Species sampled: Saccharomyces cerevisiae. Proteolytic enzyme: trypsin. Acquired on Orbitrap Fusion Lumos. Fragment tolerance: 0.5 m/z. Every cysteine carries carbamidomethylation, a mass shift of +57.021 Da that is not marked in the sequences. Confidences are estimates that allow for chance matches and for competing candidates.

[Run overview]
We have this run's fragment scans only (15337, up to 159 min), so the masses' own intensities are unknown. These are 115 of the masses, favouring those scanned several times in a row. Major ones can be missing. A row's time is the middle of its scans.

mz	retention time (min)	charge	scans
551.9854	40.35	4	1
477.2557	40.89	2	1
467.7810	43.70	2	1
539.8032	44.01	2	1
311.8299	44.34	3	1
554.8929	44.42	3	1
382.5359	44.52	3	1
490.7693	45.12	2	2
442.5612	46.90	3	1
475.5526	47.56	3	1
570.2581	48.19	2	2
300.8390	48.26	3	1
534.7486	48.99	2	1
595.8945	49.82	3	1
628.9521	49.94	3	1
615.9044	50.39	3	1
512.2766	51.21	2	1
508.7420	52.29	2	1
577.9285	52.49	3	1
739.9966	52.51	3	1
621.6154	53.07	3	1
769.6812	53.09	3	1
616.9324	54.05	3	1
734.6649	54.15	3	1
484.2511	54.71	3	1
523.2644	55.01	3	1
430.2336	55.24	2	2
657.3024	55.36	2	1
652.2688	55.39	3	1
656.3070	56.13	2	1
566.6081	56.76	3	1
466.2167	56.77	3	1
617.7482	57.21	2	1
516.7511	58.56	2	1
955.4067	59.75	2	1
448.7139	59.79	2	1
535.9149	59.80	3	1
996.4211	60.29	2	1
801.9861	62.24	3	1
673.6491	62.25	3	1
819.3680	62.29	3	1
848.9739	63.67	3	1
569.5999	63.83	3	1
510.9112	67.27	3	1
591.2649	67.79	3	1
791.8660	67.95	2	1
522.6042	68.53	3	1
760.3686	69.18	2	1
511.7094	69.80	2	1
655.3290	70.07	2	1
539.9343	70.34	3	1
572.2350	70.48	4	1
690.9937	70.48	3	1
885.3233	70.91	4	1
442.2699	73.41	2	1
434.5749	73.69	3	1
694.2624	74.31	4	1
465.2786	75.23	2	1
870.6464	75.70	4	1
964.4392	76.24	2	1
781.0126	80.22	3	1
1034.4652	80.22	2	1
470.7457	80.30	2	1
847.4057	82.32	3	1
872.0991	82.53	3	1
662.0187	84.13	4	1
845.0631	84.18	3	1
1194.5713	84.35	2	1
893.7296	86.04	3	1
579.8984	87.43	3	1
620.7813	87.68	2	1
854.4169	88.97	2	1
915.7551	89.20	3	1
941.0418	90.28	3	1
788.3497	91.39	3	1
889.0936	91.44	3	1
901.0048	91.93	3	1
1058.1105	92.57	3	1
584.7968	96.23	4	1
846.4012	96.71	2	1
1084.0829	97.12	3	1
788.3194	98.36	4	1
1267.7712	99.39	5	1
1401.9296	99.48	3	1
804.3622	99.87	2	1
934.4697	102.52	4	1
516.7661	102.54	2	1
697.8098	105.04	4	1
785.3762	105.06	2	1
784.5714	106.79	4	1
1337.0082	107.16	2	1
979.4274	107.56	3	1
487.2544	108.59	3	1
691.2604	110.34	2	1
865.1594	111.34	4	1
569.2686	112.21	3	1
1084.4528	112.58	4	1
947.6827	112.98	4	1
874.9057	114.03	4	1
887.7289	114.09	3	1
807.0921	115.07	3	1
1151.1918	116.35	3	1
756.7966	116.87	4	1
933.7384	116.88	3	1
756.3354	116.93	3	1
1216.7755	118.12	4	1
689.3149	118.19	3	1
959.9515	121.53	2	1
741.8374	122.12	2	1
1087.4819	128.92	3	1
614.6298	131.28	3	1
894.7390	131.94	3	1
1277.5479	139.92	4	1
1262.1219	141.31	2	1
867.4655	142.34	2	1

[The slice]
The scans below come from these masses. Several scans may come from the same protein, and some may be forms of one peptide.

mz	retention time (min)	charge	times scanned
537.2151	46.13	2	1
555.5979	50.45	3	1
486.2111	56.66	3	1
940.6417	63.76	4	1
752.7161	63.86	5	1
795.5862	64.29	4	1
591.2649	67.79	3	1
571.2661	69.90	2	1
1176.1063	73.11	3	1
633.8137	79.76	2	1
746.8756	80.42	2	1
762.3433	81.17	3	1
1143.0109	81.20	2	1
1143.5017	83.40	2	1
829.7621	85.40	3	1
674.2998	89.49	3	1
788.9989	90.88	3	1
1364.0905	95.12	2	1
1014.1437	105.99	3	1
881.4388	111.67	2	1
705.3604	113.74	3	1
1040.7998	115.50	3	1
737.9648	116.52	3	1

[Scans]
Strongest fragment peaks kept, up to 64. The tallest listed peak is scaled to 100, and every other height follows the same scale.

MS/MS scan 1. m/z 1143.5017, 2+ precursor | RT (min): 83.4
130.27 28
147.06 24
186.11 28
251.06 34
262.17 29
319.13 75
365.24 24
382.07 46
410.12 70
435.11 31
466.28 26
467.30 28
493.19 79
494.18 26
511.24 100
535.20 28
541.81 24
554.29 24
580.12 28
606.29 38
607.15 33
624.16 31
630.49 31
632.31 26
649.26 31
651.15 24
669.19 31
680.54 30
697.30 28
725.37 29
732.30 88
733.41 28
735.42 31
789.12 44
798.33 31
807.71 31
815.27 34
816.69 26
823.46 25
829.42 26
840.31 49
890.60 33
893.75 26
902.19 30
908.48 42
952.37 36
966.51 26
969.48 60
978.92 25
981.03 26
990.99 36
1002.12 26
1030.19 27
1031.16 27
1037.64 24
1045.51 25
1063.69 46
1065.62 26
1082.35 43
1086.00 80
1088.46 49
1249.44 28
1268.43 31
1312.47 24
Candidate: SANHTLTDELTTATT(ph)NTN(deam)GDK [90%]
Protein: GTP-binding protein RHO5 (RHO5, P53879)
Peaks accounted for: y1 +K 147.06, y2 +D 262.17, y3 +G 319.13, y5 +TN(deam) 535.20, y6 +N 649.26, b4 410.12, b5 +T 511.24, b6 +L 624.16, b7 +T 725.37, b8 +D 840.31, b9 +E 969.48, b10 +L 1082.35, b10^2+ 541.81, y6-NH3 632.31, y7-H3PO4 732.30, b5-H2O 493.19, b6-H2O 606.29, b9-NH3 952.37, a7 697.30, y7-H3PO4 isotope 733.41

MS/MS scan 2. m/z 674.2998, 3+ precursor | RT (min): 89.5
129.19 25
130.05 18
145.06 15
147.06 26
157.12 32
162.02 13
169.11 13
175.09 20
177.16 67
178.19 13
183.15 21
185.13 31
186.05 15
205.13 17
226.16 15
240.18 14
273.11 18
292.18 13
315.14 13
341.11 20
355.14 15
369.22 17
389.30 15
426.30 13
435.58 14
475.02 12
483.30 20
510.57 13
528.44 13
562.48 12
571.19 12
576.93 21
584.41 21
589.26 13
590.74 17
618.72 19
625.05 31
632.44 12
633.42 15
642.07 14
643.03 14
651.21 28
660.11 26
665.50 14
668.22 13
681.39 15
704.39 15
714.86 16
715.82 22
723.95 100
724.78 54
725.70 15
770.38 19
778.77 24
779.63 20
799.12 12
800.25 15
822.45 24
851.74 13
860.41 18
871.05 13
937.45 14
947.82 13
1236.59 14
Candidate: GFSGQPLS(ph)DDDNYRIEK [98%]
Protein: Uncharacterized protein YOR385W (YOR385W, Q08909)
Peaks accounted for: y1 +K 147.06, y3 +IE 389.30, y6 +NYR 822.45, y7 +D 937.45, y9^2+ +DD 584.41, b2 +GF 205.13, b3 +S 292.18, y1-H2O 129.19, y10-H3PO4 1236.59, a2 177.16, y12-H3PO4^2+ or y11^2+ 723.95, p-H3PO4^3+ 642.07

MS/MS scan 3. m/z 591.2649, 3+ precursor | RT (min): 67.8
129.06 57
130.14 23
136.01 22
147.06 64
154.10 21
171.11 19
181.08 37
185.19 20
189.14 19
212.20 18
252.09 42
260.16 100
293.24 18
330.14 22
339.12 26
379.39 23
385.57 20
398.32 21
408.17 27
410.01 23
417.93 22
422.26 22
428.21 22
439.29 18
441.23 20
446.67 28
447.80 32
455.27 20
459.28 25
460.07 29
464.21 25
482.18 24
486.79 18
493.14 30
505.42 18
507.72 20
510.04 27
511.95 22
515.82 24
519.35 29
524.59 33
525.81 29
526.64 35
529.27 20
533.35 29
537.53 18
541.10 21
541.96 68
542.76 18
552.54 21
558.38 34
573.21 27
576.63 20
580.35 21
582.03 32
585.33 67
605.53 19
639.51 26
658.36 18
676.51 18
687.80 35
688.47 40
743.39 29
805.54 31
Candidate: EST(ph)PDNDKESTIDIK [75%] / ES(ph)TPDNDKESTIDIK [25%]
Positional isomers that this scan does not fully resolve.
Protein: Serine/threonine-protein kinase HRK1 (HRK1, Q08732)
Peaks accounted for under the best match: y1 +K 147.06, y2 +I 260.16, y6 676.51, y7 +E 805.54, y9^2+ +DK 524.59, y10^2+ +N 582.03, y11^2+ +D 639.51, y12^2+ +P 687.80, y1-H2O 129.06, y6-H2O 658.36, a2 189.14, p-H3PO4^3+ 558.38, p-H2O^3+ 585.33

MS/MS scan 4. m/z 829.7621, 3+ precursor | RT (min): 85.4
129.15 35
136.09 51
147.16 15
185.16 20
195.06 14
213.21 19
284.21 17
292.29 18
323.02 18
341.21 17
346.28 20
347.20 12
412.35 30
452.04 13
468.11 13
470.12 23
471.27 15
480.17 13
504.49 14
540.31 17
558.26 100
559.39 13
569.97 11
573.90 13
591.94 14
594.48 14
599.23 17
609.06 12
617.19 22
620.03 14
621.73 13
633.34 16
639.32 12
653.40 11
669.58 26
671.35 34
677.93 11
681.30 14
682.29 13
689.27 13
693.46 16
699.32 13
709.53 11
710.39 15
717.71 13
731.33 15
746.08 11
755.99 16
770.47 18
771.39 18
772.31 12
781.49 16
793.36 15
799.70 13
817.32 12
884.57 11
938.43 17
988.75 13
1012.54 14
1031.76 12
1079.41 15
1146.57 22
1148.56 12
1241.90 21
Candidate: QTQLQQNNYQNDELVIPDAKK [90%]
Protein: Enhancer of mRNA-decapping protein 3 (EDC3, P39998)
Peaks accounted for: y1 +K 147.16, y3 +AK 346.28, y5 +PD 558.26, y6 +I 671.35, y7 +V 770.47, y9 +EL 1012.54, b5 599.23, b11^2+ 681.30, y1-H2O 129.15, y5-H2O 540.31, y6-H2O 653.40, b8-NH3 938.43, a6 699.32, Imm-Y 136.09, y5 isotope 559.39

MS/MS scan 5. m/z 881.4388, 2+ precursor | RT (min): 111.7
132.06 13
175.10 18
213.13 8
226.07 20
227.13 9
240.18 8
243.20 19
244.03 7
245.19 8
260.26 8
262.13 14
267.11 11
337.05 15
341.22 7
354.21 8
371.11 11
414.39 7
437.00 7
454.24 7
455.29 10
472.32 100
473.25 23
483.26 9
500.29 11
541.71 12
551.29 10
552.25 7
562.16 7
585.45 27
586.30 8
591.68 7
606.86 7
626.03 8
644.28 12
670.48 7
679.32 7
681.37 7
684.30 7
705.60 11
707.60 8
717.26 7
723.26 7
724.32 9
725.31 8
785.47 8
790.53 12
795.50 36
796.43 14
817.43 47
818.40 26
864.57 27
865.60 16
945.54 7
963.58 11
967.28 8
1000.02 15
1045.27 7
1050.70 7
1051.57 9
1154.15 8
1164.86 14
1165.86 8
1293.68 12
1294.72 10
Candidate: NQQENSVS(ph)PILPISR [98%]
Protein: Maintenance of telomere capping protein 4 (MTC4, P38335)
Peaks accounted for: y1 +R 175.10, y2 +S 262.13, y4 +PI 472.32, y5 +L 585.45, y7 +PI 795.50, b2 +NQ 243.20, b3 +Q 371.11, b4 +E 500.29, b8 967.28, y2-NH3 245.19, y4-H2O 454.24, y4-NH3 455.29, y6-NH3 681.37, y8-H3PO4 864.57, y8-NH3 945.54, y9-H3PO4 963.58, y10-H3PO4 1050.70, y11-H3PO4 1164.86, y12-H3PO4 1293.68, b2-NH3 226.07, b3-NH3 354.21, b4-NH3 483.26, b6-NH3 684.30, y4 isotope 473.25, y7 isotope 796.43, y8-H3PO4 isotope 865.60, y11-H3PO4 isotope 1165.86, y12-H3PO4 isotope 1294.72

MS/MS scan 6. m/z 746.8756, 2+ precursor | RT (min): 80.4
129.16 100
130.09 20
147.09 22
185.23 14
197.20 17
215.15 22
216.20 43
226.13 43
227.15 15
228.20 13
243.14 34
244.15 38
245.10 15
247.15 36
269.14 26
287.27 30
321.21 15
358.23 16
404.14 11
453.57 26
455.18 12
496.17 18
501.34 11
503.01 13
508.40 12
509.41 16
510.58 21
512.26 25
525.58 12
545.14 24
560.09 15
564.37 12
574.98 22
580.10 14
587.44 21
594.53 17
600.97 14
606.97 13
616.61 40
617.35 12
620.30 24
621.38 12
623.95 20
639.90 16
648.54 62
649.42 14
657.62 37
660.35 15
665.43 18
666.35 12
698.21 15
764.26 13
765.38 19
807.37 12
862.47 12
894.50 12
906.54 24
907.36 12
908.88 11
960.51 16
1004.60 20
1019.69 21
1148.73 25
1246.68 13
Candidate: SKAPKS(ph)PEVIEID [90%]
Protein: Ubiquitin fusion degradation protein 1 (UFD1, P53044)
Peaks accounted for: y2 +ID 247.15, b2 +SK 216.20, b3 +A 287.27, b5 +PK 512.26, b9 1004.60, b11 +IE 1246.68, y3-H2O 358.23, b3-H2O 269.14, b8-H3PO4 807.37, b9-H3PO4 906.54, b10-H3PO4 1019.69, b10-H3PO4^2+ 510.58, b11-H3PO4 1148.73, b11-H3PO4^2+ 574.98, p-H3PO4^2+ 698.21, b9-H3PO4 isotope 907.36

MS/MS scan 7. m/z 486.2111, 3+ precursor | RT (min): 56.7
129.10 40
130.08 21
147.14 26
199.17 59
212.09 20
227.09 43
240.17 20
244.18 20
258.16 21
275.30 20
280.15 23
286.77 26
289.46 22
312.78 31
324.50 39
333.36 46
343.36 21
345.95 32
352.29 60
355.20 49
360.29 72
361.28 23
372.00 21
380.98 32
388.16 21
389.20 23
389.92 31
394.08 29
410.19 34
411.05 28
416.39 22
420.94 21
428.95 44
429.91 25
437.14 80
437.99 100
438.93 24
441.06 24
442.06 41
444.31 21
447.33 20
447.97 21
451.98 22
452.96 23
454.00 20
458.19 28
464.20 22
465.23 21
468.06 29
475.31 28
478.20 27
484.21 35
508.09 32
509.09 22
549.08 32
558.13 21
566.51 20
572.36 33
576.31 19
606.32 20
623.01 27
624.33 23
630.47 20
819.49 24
Candidate: unassigned

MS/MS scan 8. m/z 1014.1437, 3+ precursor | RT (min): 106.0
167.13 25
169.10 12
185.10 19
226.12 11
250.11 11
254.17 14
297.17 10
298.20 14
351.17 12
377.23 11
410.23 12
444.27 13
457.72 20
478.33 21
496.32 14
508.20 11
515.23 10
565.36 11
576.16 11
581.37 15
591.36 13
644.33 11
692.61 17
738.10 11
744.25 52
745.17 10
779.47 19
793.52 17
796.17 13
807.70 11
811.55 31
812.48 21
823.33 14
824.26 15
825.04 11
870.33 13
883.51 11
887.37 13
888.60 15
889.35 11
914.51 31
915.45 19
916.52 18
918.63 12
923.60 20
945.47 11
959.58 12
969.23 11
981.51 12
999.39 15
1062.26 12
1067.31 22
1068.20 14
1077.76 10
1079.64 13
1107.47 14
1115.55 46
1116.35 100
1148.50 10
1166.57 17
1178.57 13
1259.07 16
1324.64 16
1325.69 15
Candidate: SSS(ph)PSPSTPPVTTLPSLASSYHSNTQSSR [30%] / SSSPS(ph)PSTPPVTTLPSLASSYHSNTQSSR [30%] / SS(ph)SPSPSTPPVTTLPSLASSYHSNTQSSR [10%] / S(ph)SSPSPSTPPVTTLPSLASSYHSNTQSSR [10%]
Positional isomers that this scan does not fully resolve.
Protein: Protein SDS23 (SDS23, P53172)
Peaks accounted for under the best match: y7 779.47, y8 +H 916.52, y9 +Y 1079.64, y10 +S 1166.57, y12 +AS 1324.64, y15^2+ +PSL 811.55, y17^2+ +TL 918.63, y18^2+ +T 969.23, y20^2+ +PV 1067.31, y21^2+ +P 1115.55, y21^3+ 744.25, b5-H2O 508.20, y12 isotope 1325.69

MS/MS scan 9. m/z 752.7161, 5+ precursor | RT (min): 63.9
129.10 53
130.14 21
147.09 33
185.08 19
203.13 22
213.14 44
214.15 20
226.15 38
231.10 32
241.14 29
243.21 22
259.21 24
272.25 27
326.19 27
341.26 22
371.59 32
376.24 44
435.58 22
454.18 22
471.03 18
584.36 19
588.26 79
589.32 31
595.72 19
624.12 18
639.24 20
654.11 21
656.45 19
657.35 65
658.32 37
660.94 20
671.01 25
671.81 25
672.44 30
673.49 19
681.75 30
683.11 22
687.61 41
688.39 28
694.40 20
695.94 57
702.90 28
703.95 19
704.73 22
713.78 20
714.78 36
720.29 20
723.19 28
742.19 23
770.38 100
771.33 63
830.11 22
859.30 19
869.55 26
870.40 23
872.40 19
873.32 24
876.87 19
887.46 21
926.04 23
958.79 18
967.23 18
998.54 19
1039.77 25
Candidate: SDNKPDIVEEETEENKEDDSNNDKEST(ph)PDNDK [70%] / SDNKPDIVEEETEENKEDDSNNDKES(ph)TPDNDK [15%]
Positional isomers that this scan does not fully resolve.
Protein: Serine/threonine-protein kinase HRK1 (HRK1, Q08732)
Peaks accounted for under the best match: y1 +K 147.09, y3 +ND 376.24, y5 +PD 588.26, b2 +SD 203.13, b6 657.35, b7 +I 770.38, b8 +V 869.55, b9 +E 998.54, y1-H2O 129.10, b2-H2O 185.08, y8-H3PO4 or y15^2+ 887.46, y5 isotope 589.32, b6 isotope 658.32, b7 isotope 771.33

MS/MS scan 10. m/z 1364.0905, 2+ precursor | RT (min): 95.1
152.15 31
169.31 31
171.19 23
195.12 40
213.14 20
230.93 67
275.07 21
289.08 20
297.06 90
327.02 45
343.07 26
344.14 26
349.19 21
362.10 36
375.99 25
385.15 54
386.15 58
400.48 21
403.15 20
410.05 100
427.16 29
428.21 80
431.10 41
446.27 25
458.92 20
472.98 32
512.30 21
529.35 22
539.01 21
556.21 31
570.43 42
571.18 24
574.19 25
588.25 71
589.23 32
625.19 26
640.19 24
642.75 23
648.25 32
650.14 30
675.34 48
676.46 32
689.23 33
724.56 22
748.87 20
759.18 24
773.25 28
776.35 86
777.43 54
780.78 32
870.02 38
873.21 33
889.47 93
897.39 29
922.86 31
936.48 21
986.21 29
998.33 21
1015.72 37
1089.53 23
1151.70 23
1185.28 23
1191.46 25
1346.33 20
Candidate: ETNTQGQLDDDEDDDFLTSGQQQK [99%]
Protein: Protein GRE1 (GRE1, Q08969)
Peaks accounted for: y2 +QK 275.07, y3 +Q 403.15, y5 +GQ 588.25, y6 +S 675.34, y7 +T 776.35, y8 +L 889.47, y10 +DF 1151.70, b2 +ET 230.93, b4 +NT 446.27, b5 +Q 574.19, b7 +GQ 759.18, y3-H2O 385.15, b2-H2O 213.14, b3-H2O 327.02, b4-H2O 428.21, b5-H2O 556.21, y5 isotope 589.23, y7 isotope 777.43

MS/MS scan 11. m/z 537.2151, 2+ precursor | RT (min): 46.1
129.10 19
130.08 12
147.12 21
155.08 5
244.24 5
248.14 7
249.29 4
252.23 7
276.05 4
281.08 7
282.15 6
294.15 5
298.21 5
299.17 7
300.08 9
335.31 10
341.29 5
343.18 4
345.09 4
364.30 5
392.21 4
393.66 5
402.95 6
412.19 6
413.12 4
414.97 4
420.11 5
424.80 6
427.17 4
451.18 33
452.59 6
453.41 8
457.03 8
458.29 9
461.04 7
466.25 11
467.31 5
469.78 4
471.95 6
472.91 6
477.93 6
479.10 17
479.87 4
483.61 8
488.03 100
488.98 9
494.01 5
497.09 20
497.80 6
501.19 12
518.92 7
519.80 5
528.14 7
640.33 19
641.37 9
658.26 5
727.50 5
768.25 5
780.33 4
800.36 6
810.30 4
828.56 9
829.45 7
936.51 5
Candidate: unknown

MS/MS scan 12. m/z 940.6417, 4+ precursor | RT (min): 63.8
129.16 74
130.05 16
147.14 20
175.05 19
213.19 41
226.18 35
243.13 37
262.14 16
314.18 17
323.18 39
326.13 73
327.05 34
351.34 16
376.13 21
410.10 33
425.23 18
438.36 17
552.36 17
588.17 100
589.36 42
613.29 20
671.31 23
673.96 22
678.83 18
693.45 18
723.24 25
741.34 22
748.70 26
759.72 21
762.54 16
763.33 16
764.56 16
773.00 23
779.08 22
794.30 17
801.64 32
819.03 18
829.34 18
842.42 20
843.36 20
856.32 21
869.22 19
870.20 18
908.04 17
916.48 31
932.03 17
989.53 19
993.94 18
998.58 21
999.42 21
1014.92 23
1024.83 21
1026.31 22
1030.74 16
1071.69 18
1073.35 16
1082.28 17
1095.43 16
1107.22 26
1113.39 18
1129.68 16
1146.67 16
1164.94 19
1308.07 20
Candidate: SDNKPDIVEEETEENKEDDSNNDKEST(ph)PDNDK [65%] / SDNKPDIVEEETEENKEDDSNNDKES(ph)TPDNDK [20%]
Positional isomers that this scan does not fully resolve.
Protein: Serine/threonine-protein kinase HRK1 (HRK1, Q08732)
Peaks accounted for under the best match: y1 +K 147.14, y2 +D 262.14, y3 +N 376.13, y5 +PD 588.17, y7 +ST(ph) 856.32, y9 +KE 1113.39, y20^3+ 801.64, b8 869.22, b9 +E 998.58, b17^2+ 993.94, y1-H2O 129.16, y6-H3PO4 671.31, y9-H2O 1095.43, a2 175.05, p-H3PO4^4+ 916.48, y5 isotope 589.36

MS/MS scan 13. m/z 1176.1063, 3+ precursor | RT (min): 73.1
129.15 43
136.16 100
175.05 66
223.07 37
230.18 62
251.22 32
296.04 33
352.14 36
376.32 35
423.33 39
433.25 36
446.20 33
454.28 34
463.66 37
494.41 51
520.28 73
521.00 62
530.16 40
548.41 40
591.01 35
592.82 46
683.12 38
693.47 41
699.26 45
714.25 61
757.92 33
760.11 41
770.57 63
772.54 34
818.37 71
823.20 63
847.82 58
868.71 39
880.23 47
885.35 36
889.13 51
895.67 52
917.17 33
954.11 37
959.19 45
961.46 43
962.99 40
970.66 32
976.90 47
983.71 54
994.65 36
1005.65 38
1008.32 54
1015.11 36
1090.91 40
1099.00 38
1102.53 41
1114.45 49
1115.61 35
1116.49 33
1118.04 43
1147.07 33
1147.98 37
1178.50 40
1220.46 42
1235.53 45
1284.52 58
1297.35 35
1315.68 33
Candidate: not identified

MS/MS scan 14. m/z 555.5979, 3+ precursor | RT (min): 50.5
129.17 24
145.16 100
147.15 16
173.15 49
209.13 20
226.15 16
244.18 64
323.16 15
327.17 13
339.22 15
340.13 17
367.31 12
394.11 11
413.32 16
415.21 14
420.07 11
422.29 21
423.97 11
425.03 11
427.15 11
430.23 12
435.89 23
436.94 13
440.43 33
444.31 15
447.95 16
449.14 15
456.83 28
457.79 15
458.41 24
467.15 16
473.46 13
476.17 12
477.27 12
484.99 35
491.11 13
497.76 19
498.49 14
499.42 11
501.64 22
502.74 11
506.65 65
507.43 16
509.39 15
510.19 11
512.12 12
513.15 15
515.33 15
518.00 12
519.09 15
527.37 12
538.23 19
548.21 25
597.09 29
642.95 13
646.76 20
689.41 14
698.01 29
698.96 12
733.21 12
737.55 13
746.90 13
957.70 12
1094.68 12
Candidate: TANSVHSNTQSLT(ph)PK [95%]
Protein: Maintenance of telomere capping protein 4 (MTC4, P38335)
Peaks accounted for: y1 +K 147.15, y2 +P 244.18, y4 +LT(ph) 538.23, y8^2+ 484.99, y10^2+ +HS 597.09, y13^2+ +NSV 746.90, y13^3+ 498.49, b2 +TA 173.15, b5 +NSV 473.46, b9^2+ 456.83, y1-H2O 129.17, y2-H2O 226.15, y3-H3PO4 327.17, y4-H3PO4 440.43, y5-H3PO4 527.37, y8-H3PO4^2+ 435.89, y13-H3PO4^2+ 698.01, a2 145.16

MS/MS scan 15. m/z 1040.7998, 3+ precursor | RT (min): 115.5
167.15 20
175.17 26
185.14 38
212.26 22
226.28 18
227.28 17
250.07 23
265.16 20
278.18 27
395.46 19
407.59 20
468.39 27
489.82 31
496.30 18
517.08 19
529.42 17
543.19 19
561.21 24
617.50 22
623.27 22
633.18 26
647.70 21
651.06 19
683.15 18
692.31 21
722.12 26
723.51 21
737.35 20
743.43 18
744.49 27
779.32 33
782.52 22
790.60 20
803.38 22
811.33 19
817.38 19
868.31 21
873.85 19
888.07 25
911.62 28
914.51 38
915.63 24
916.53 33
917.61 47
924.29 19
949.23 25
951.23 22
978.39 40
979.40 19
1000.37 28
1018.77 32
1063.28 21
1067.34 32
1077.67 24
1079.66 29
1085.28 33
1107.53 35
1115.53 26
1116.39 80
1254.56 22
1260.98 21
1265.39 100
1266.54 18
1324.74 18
Candidate: SSS(ph)PS(ph)PSTPPVTTLPSLASSYHSNTQSSR [20%] / SSSPS(ph)PST(ph)PPVTTLPSLASSYHSNTQSSR [15%] / SSS(ph)PSPST(ph)PPVTTLPSLASSYHSNTQSSR [10%] / S(ph)SSPS(ph)PSTPPVTTLPSLASSYHSNTQSSR [10%]
Positional isomers that this scan does not fully resolve.
Protein: Protein SDS23 (SDS23, P53172), if the peptide is right
Peaks accounted for under the best match: y7 779.32, y8 +H 916.53, y9 +Y 1079.66, y12 +ASS 1324.74, y15^2+ +PSL 811.33, y16^2+ +L 868.31, y19^2+ +VTT 1018.77, y20^2+ +P 1067.34, y21^2+ +P 1115.53, b10 1085.28, b19^2+ 978.39, y1 or b2 175.17, y6 or b7-H3PO4 692.31

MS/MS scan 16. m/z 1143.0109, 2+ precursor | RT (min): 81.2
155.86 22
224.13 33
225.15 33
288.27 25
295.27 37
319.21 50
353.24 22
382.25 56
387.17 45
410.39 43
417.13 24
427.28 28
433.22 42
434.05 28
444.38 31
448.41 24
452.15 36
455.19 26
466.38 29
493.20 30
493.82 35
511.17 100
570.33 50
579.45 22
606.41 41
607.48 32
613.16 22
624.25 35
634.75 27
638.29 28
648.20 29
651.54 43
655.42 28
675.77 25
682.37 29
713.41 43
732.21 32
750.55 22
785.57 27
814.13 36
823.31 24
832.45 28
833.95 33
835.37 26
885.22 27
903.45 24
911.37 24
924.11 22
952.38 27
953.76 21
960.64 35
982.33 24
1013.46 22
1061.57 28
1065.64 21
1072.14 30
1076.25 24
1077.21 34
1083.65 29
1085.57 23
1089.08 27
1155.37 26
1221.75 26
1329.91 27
Candidate: SANHTLTDELTTATT(ph)NTNGDK [50%] / SANHTLTDELTTAT(ph)TNTNGDK [15%] / SANHTLTDELTTATTNT(ph)NGDK [15%] / SANHTLTDELTT(ph)ATTNTNGDK [5%]
Positional isomers that this scan does not fully resolve.
Protein: GTP-binding protein RHO5 (RHO5, P53879), if the peptide is right
Peaks accounted for under the best match: y3 +GDK 319.21, y4 +N 433.22, y6 +NT 648.20, b4 410.39, b5 +T 511.17, b6 +L 624.25, y8-H3PO4 832.45, y9-H3PO4 903.45, b5-H2O 493.20, b6-H2O 606.41, b8-NH3 823.31, b9-NH3 952.38, b10-NH3 1065.64

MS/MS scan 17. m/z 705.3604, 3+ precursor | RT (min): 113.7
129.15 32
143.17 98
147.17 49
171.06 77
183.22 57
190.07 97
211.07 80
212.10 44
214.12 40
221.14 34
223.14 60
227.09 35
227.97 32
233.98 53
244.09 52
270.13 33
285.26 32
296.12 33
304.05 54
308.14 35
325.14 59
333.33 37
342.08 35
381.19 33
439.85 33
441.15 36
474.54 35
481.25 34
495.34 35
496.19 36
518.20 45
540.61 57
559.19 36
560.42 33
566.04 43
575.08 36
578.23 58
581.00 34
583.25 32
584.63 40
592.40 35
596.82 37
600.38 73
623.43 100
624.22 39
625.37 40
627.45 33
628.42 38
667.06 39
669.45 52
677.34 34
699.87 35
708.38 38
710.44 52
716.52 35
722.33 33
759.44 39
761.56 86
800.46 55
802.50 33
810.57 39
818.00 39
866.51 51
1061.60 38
Candidate: AVNPLVTSSPIHMS(ph)PLQSR [50%] / AVNPLVTSSPIHMSPLQS(ph)R [45%]
Positional isomers that this scan does not fully resolve.
Protein: CDC5 pindle pole body anchor protein 1 (CSA1, Q06616)
Peaks accounted for under the best match: y5 600.38, y9^2+ 575.08, y10^2+ +P 623.43, y11^2+ +S 667.06, y12^2+ +S 710.44, y14^2+ +VT 810.57, b2 +AV 171.06, b3 +N 285.26, b5 +PL 495.34, a2 143.17, b11^2+ or y14^3+ 540.61

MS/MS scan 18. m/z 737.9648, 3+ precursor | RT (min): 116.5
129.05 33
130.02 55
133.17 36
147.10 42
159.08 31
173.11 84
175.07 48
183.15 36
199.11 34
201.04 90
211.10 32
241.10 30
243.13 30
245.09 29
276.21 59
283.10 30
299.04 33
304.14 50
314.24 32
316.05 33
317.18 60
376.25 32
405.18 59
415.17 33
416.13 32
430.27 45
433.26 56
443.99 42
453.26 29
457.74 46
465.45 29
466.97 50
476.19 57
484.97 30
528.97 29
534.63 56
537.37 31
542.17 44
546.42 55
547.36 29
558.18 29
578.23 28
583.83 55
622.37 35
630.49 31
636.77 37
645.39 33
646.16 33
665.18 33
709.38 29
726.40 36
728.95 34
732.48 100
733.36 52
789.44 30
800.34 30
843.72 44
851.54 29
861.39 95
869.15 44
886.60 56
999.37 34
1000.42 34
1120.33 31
Candidate: SLFYENS(ph)DDAEEGEIEER [50%] / S(ph)LFYENSDDAEEGEIEER [40%] / SLFY(ph)ENSDDAEEGEIEER [5%]
Positional isomers that this scan does not fully resolve.
Protein: Inner kinetochore subunit OKP1 (OKP1, P53298)
Peaks accounted for under the best match: y1 +R 175.07, y2 +E 304.14, y3 +E 433.26, y4 +I 546.42, y6 +GE 732.48, y7 +E 861.39, y14^2+ 851.54, b2 +SL 201.04, a2 173.11, y6 isotope 733.36

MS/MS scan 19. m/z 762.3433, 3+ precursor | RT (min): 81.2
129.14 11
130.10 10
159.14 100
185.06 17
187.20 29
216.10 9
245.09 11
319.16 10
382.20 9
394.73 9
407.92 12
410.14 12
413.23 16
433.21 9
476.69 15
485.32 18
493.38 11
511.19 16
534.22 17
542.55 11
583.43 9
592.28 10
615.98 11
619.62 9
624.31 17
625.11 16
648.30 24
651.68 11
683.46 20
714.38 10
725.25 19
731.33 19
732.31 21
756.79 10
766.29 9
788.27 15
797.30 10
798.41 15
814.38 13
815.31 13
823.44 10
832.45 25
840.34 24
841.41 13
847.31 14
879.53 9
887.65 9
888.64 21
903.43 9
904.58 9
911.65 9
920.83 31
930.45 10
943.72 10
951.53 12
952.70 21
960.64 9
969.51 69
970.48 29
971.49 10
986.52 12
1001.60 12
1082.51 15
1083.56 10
Compared with scan 1, this peptide measures about 0.98 Da lighter. Recurring here: that scan's b4, b5, b6, b8, b9, b10 and y3.
Candidate: SANHTLTDELTTATT(ph)NTNGDK [70%] / SANHTLTDELTTAT(ph)TNTNGDK [25%]
Positional isomers that this scan does not fully resolve.
Protein: GTP-binding protein RHO5 (RHO5, P53879)
Peaks accounted for under the best match: y3 +GDK 319.16, y4 +N 433.21, y5 +T 534.22, y6 +N 648.30, y8 +TT(ph) 930.45, b2 +SA 159.14, b4 +NH 410.14, b5 +T 511.19, b6 +L 624.31, b8 +TD 840.34, b9 +E 969.51, b9^2+ 485.32, b10 +L 1082.51, b11^2+ +T 592.28, y1-H2O 129.14, y7-H3PO4 731.33, y8-H3PO4 832.45, y9-H3PO4 903.43, b11-H2O^2+ 583.43, a4 382.20, a3 or y2-NH3 245.09, b8 isotope 841.41, b9 isotope 970.48, b10 isotope 1083.56

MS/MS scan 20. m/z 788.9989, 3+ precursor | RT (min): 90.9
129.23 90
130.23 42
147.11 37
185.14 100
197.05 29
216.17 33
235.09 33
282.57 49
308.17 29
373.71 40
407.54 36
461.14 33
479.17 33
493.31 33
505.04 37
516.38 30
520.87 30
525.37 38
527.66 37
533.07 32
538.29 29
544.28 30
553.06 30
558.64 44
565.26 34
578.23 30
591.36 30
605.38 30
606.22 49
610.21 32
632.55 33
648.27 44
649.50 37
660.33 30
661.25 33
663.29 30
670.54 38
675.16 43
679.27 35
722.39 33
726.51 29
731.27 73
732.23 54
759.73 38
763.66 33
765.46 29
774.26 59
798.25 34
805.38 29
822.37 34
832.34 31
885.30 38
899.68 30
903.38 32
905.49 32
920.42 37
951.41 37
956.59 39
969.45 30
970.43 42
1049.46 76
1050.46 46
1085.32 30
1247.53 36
Candidate: SANHT(ph)LTDELTTATTNT(ph)NGDK [25%] / SANHT(ph)LTDELTTATT(ph)NTNGDK [20%] / S(ph)ANHTLTDELTTATTNT(ph)NGDK [15%] / S(ph)ANHTLTDELTTATT(ph)NTNGDK [15%]
Positional isomers that this scan does not fully resolve.
Protein: GTP-binding protein RHO5 (RHO5, P53879), if the peptide is right
Peaks accounted for under the best match: y1 +K 147.11, b5 591.36, b7 +LT 805.38, b8 +D 920.42, b9 +E 1049.46, b9^2+ 525.37, b11^2+ +LT 632.55, y1-H2O 129.23, y5-H3PO4 516.38, y8-H3PO4 832.34, y10-NH3 1085.32, b5-H3PO4 493.31, b9-H3PO4 951.41, b10-H3PO4^2+ 533.07, y9-H3PO4 or b8-NH3 903.38, b9 isotope 1050.46

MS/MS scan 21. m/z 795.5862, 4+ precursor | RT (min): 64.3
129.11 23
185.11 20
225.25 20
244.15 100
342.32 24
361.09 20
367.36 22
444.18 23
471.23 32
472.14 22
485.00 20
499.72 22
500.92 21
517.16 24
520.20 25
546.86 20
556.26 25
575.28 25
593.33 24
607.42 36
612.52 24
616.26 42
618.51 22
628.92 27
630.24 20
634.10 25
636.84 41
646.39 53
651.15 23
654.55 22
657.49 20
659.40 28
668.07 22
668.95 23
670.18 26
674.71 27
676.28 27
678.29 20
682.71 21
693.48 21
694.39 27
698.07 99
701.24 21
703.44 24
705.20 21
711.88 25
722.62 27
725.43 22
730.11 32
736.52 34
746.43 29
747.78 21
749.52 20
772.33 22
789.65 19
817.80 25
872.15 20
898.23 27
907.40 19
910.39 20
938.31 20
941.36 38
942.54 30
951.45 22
Candidate: none found

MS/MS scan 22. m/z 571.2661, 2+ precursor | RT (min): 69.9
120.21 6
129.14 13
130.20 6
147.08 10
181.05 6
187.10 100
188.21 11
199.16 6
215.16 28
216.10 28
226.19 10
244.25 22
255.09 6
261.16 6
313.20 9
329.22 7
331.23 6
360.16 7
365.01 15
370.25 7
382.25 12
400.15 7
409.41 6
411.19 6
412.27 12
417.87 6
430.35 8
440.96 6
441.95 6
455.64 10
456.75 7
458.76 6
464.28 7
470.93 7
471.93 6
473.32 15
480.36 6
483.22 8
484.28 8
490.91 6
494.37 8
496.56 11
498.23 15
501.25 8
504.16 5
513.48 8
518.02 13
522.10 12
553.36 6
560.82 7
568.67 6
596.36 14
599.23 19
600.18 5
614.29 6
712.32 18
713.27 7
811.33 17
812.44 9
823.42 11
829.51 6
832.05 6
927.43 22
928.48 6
Candidate: DVSQITSS(ph)PK [85%] / DVSQITS(ph)SPK [10%]
Positional isomers that this scan does not fully resolve.
Protein: Serine/threonine-protein kinase RCK2 (RCK2, P38623)
Peaks accounted for under the best match: y1 +K 147.08, y2 +P 244.25, y3 +S(ph) 411.19, y4 +S 498.23, y5 +T 599.23, y6 +I 712.32, y8 +SQ 927.43, b2 +DV 215.16, b4 +SQ 430.35, y1-H2O 129.14, y2-H2O 226.19, y3-H3PO4 313.20, y4-H3PO4 400.15, y5-H3PO4 501.25, y6-H3PO4 614.29, y7-NH3 823.42, y8-H3PO4 829.51, b4-H2O 412.27, a2 187.10, y5 isotope 600.18

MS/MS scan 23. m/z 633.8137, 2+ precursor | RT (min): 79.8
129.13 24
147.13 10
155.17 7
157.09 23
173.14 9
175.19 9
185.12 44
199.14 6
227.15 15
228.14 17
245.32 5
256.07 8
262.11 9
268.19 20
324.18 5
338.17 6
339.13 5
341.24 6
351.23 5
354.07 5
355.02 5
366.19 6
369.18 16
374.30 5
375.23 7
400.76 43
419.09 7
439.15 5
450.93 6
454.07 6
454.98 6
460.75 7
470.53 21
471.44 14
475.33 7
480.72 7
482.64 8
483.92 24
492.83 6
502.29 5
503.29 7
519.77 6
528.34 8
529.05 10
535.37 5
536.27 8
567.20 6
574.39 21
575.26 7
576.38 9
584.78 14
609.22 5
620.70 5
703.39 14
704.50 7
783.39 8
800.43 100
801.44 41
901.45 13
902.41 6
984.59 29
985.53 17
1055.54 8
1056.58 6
Candidate: IAT(ph)TPEAQISR [95%]
Protein: Maintenance of telomere capping protein 4 (MTC4, P38335)
Peaks accounted for: y1 +R 175.19, y2 +S 262.11, y3 +I 375.23, y4 +Q 503.29, y5 +A 574.39, y6 +E 703.39, y7 +P 800.43, y7^2+ 400.76, y8 +T 901.45, b2 +IA 185.12, b3 +T(ph) 366.19, y7-NH3 783.39, y9-H3PO4 984.59, y9-H3PO4^2+ 492.83, y10-H3PO4 1055.54, y10-H3PO4^2+ 528.34, b3-H3PO4 268.19, b4-H3PO4 369.18, a3 338.17, a4 439.15, a5 536.27, a2 or y1-H2O 157.09, p-H3PO4^2+ 584.78, y5 isotope 575.26, y6 isotope 704.50, y7 isotope 801.44, y8 isotope 902.41, y9-H3PO4 isotope 985.53, y10-H3PO4 isotope 1056.58

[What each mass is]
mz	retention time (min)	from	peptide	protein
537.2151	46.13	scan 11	unknown	-
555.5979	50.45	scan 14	TANSVHSNTQSLT(ph)PK	MTC4
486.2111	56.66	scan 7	unknown	-
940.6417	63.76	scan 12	SDNKPDIVEEETEENKEDDSNNDKEST(ph)PDNDK (site uncertain)	HRK1
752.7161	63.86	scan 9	SDNKPDIVEEETEENKEDDSNNDKEST(ph)PDNDK (site uncertain)	HRK1
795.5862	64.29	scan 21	unknown	-
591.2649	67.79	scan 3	EST(ph)PDNDKESTIDIK (site uncertain)	HRK1
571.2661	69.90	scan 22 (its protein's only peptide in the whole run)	DVSQITSS(ph)PK (site uncertain)	RCK2 (rests on one peptide)
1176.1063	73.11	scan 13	unknown	-
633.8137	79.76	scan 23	IAT(ph)TPEAQISR	MTC4
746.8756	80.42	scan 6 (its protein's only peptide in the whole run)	SKAPKS(ph)PEVIEID	UFD1 (rests on one peptide)
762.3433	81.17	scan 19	SANHTLTDELTTATT(ph)NTNGDK (site uncertain)	RHO5
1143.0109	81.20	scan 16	SANHTLTDELTTATT(ph)NTNGDK (only a guess)	RHO5, if the peptide is right
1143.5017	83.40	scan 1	SANHTLTDELTTATT(ph)NTN(deam)GDK	RHO5
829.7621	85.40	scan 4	QTQLQQNNYQNDELVIPDAKK	EDC3
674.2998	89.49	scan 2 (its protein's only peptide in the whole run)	GFSGQPLS(ph)DDDNYRIEK	YOR385W (rests on one peptide)
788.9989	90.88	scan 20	SANHT(ph)LTDELTTATTNT(ph)NGDK (only a guess)	RHO5, if the peptide is right
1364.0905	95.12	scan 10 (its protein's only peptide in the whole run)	ETNTQGQLDDDEDDDFLTSGQQQK	GRE1 (rests on one peptide)
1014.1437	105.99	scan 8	SSS(ph)PSPSTPPVTTLPSLASSYHSNTQSSR (site uncertain)	SDS23
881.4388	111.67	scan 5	NQQENSVS(ph)PILPISR	MTC4
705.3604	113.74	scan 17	AVNPLVTSSPIHMS(ph)PLQSR (site uncertain)	CSA1
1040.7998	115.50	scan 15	SSS(ph)PS(ph)PSTPPVTTLPSLASSYHSNTQSSR (only a guess)	SDS23, if the peptide is right
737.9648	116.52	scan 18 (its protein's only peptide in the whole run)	SLFYENS(ph)DDAEEGEIEER (site uncertain)	OKP1 (rests on one peptide)

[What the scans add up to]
- Scans 3, 9 and 12: 2 peptides of Serine/threonine-protein kinase HRK1 (HRK1, Q08732). These scans cover residues 503-541 of its 759 residues.
- Scans 5, 14 and 23: 3 peptides of Maintenance of telomere capping protein 4 (MTC4, P38335). These scans cover residues 78-92, 245-259 and 280-290 of its 694 residues.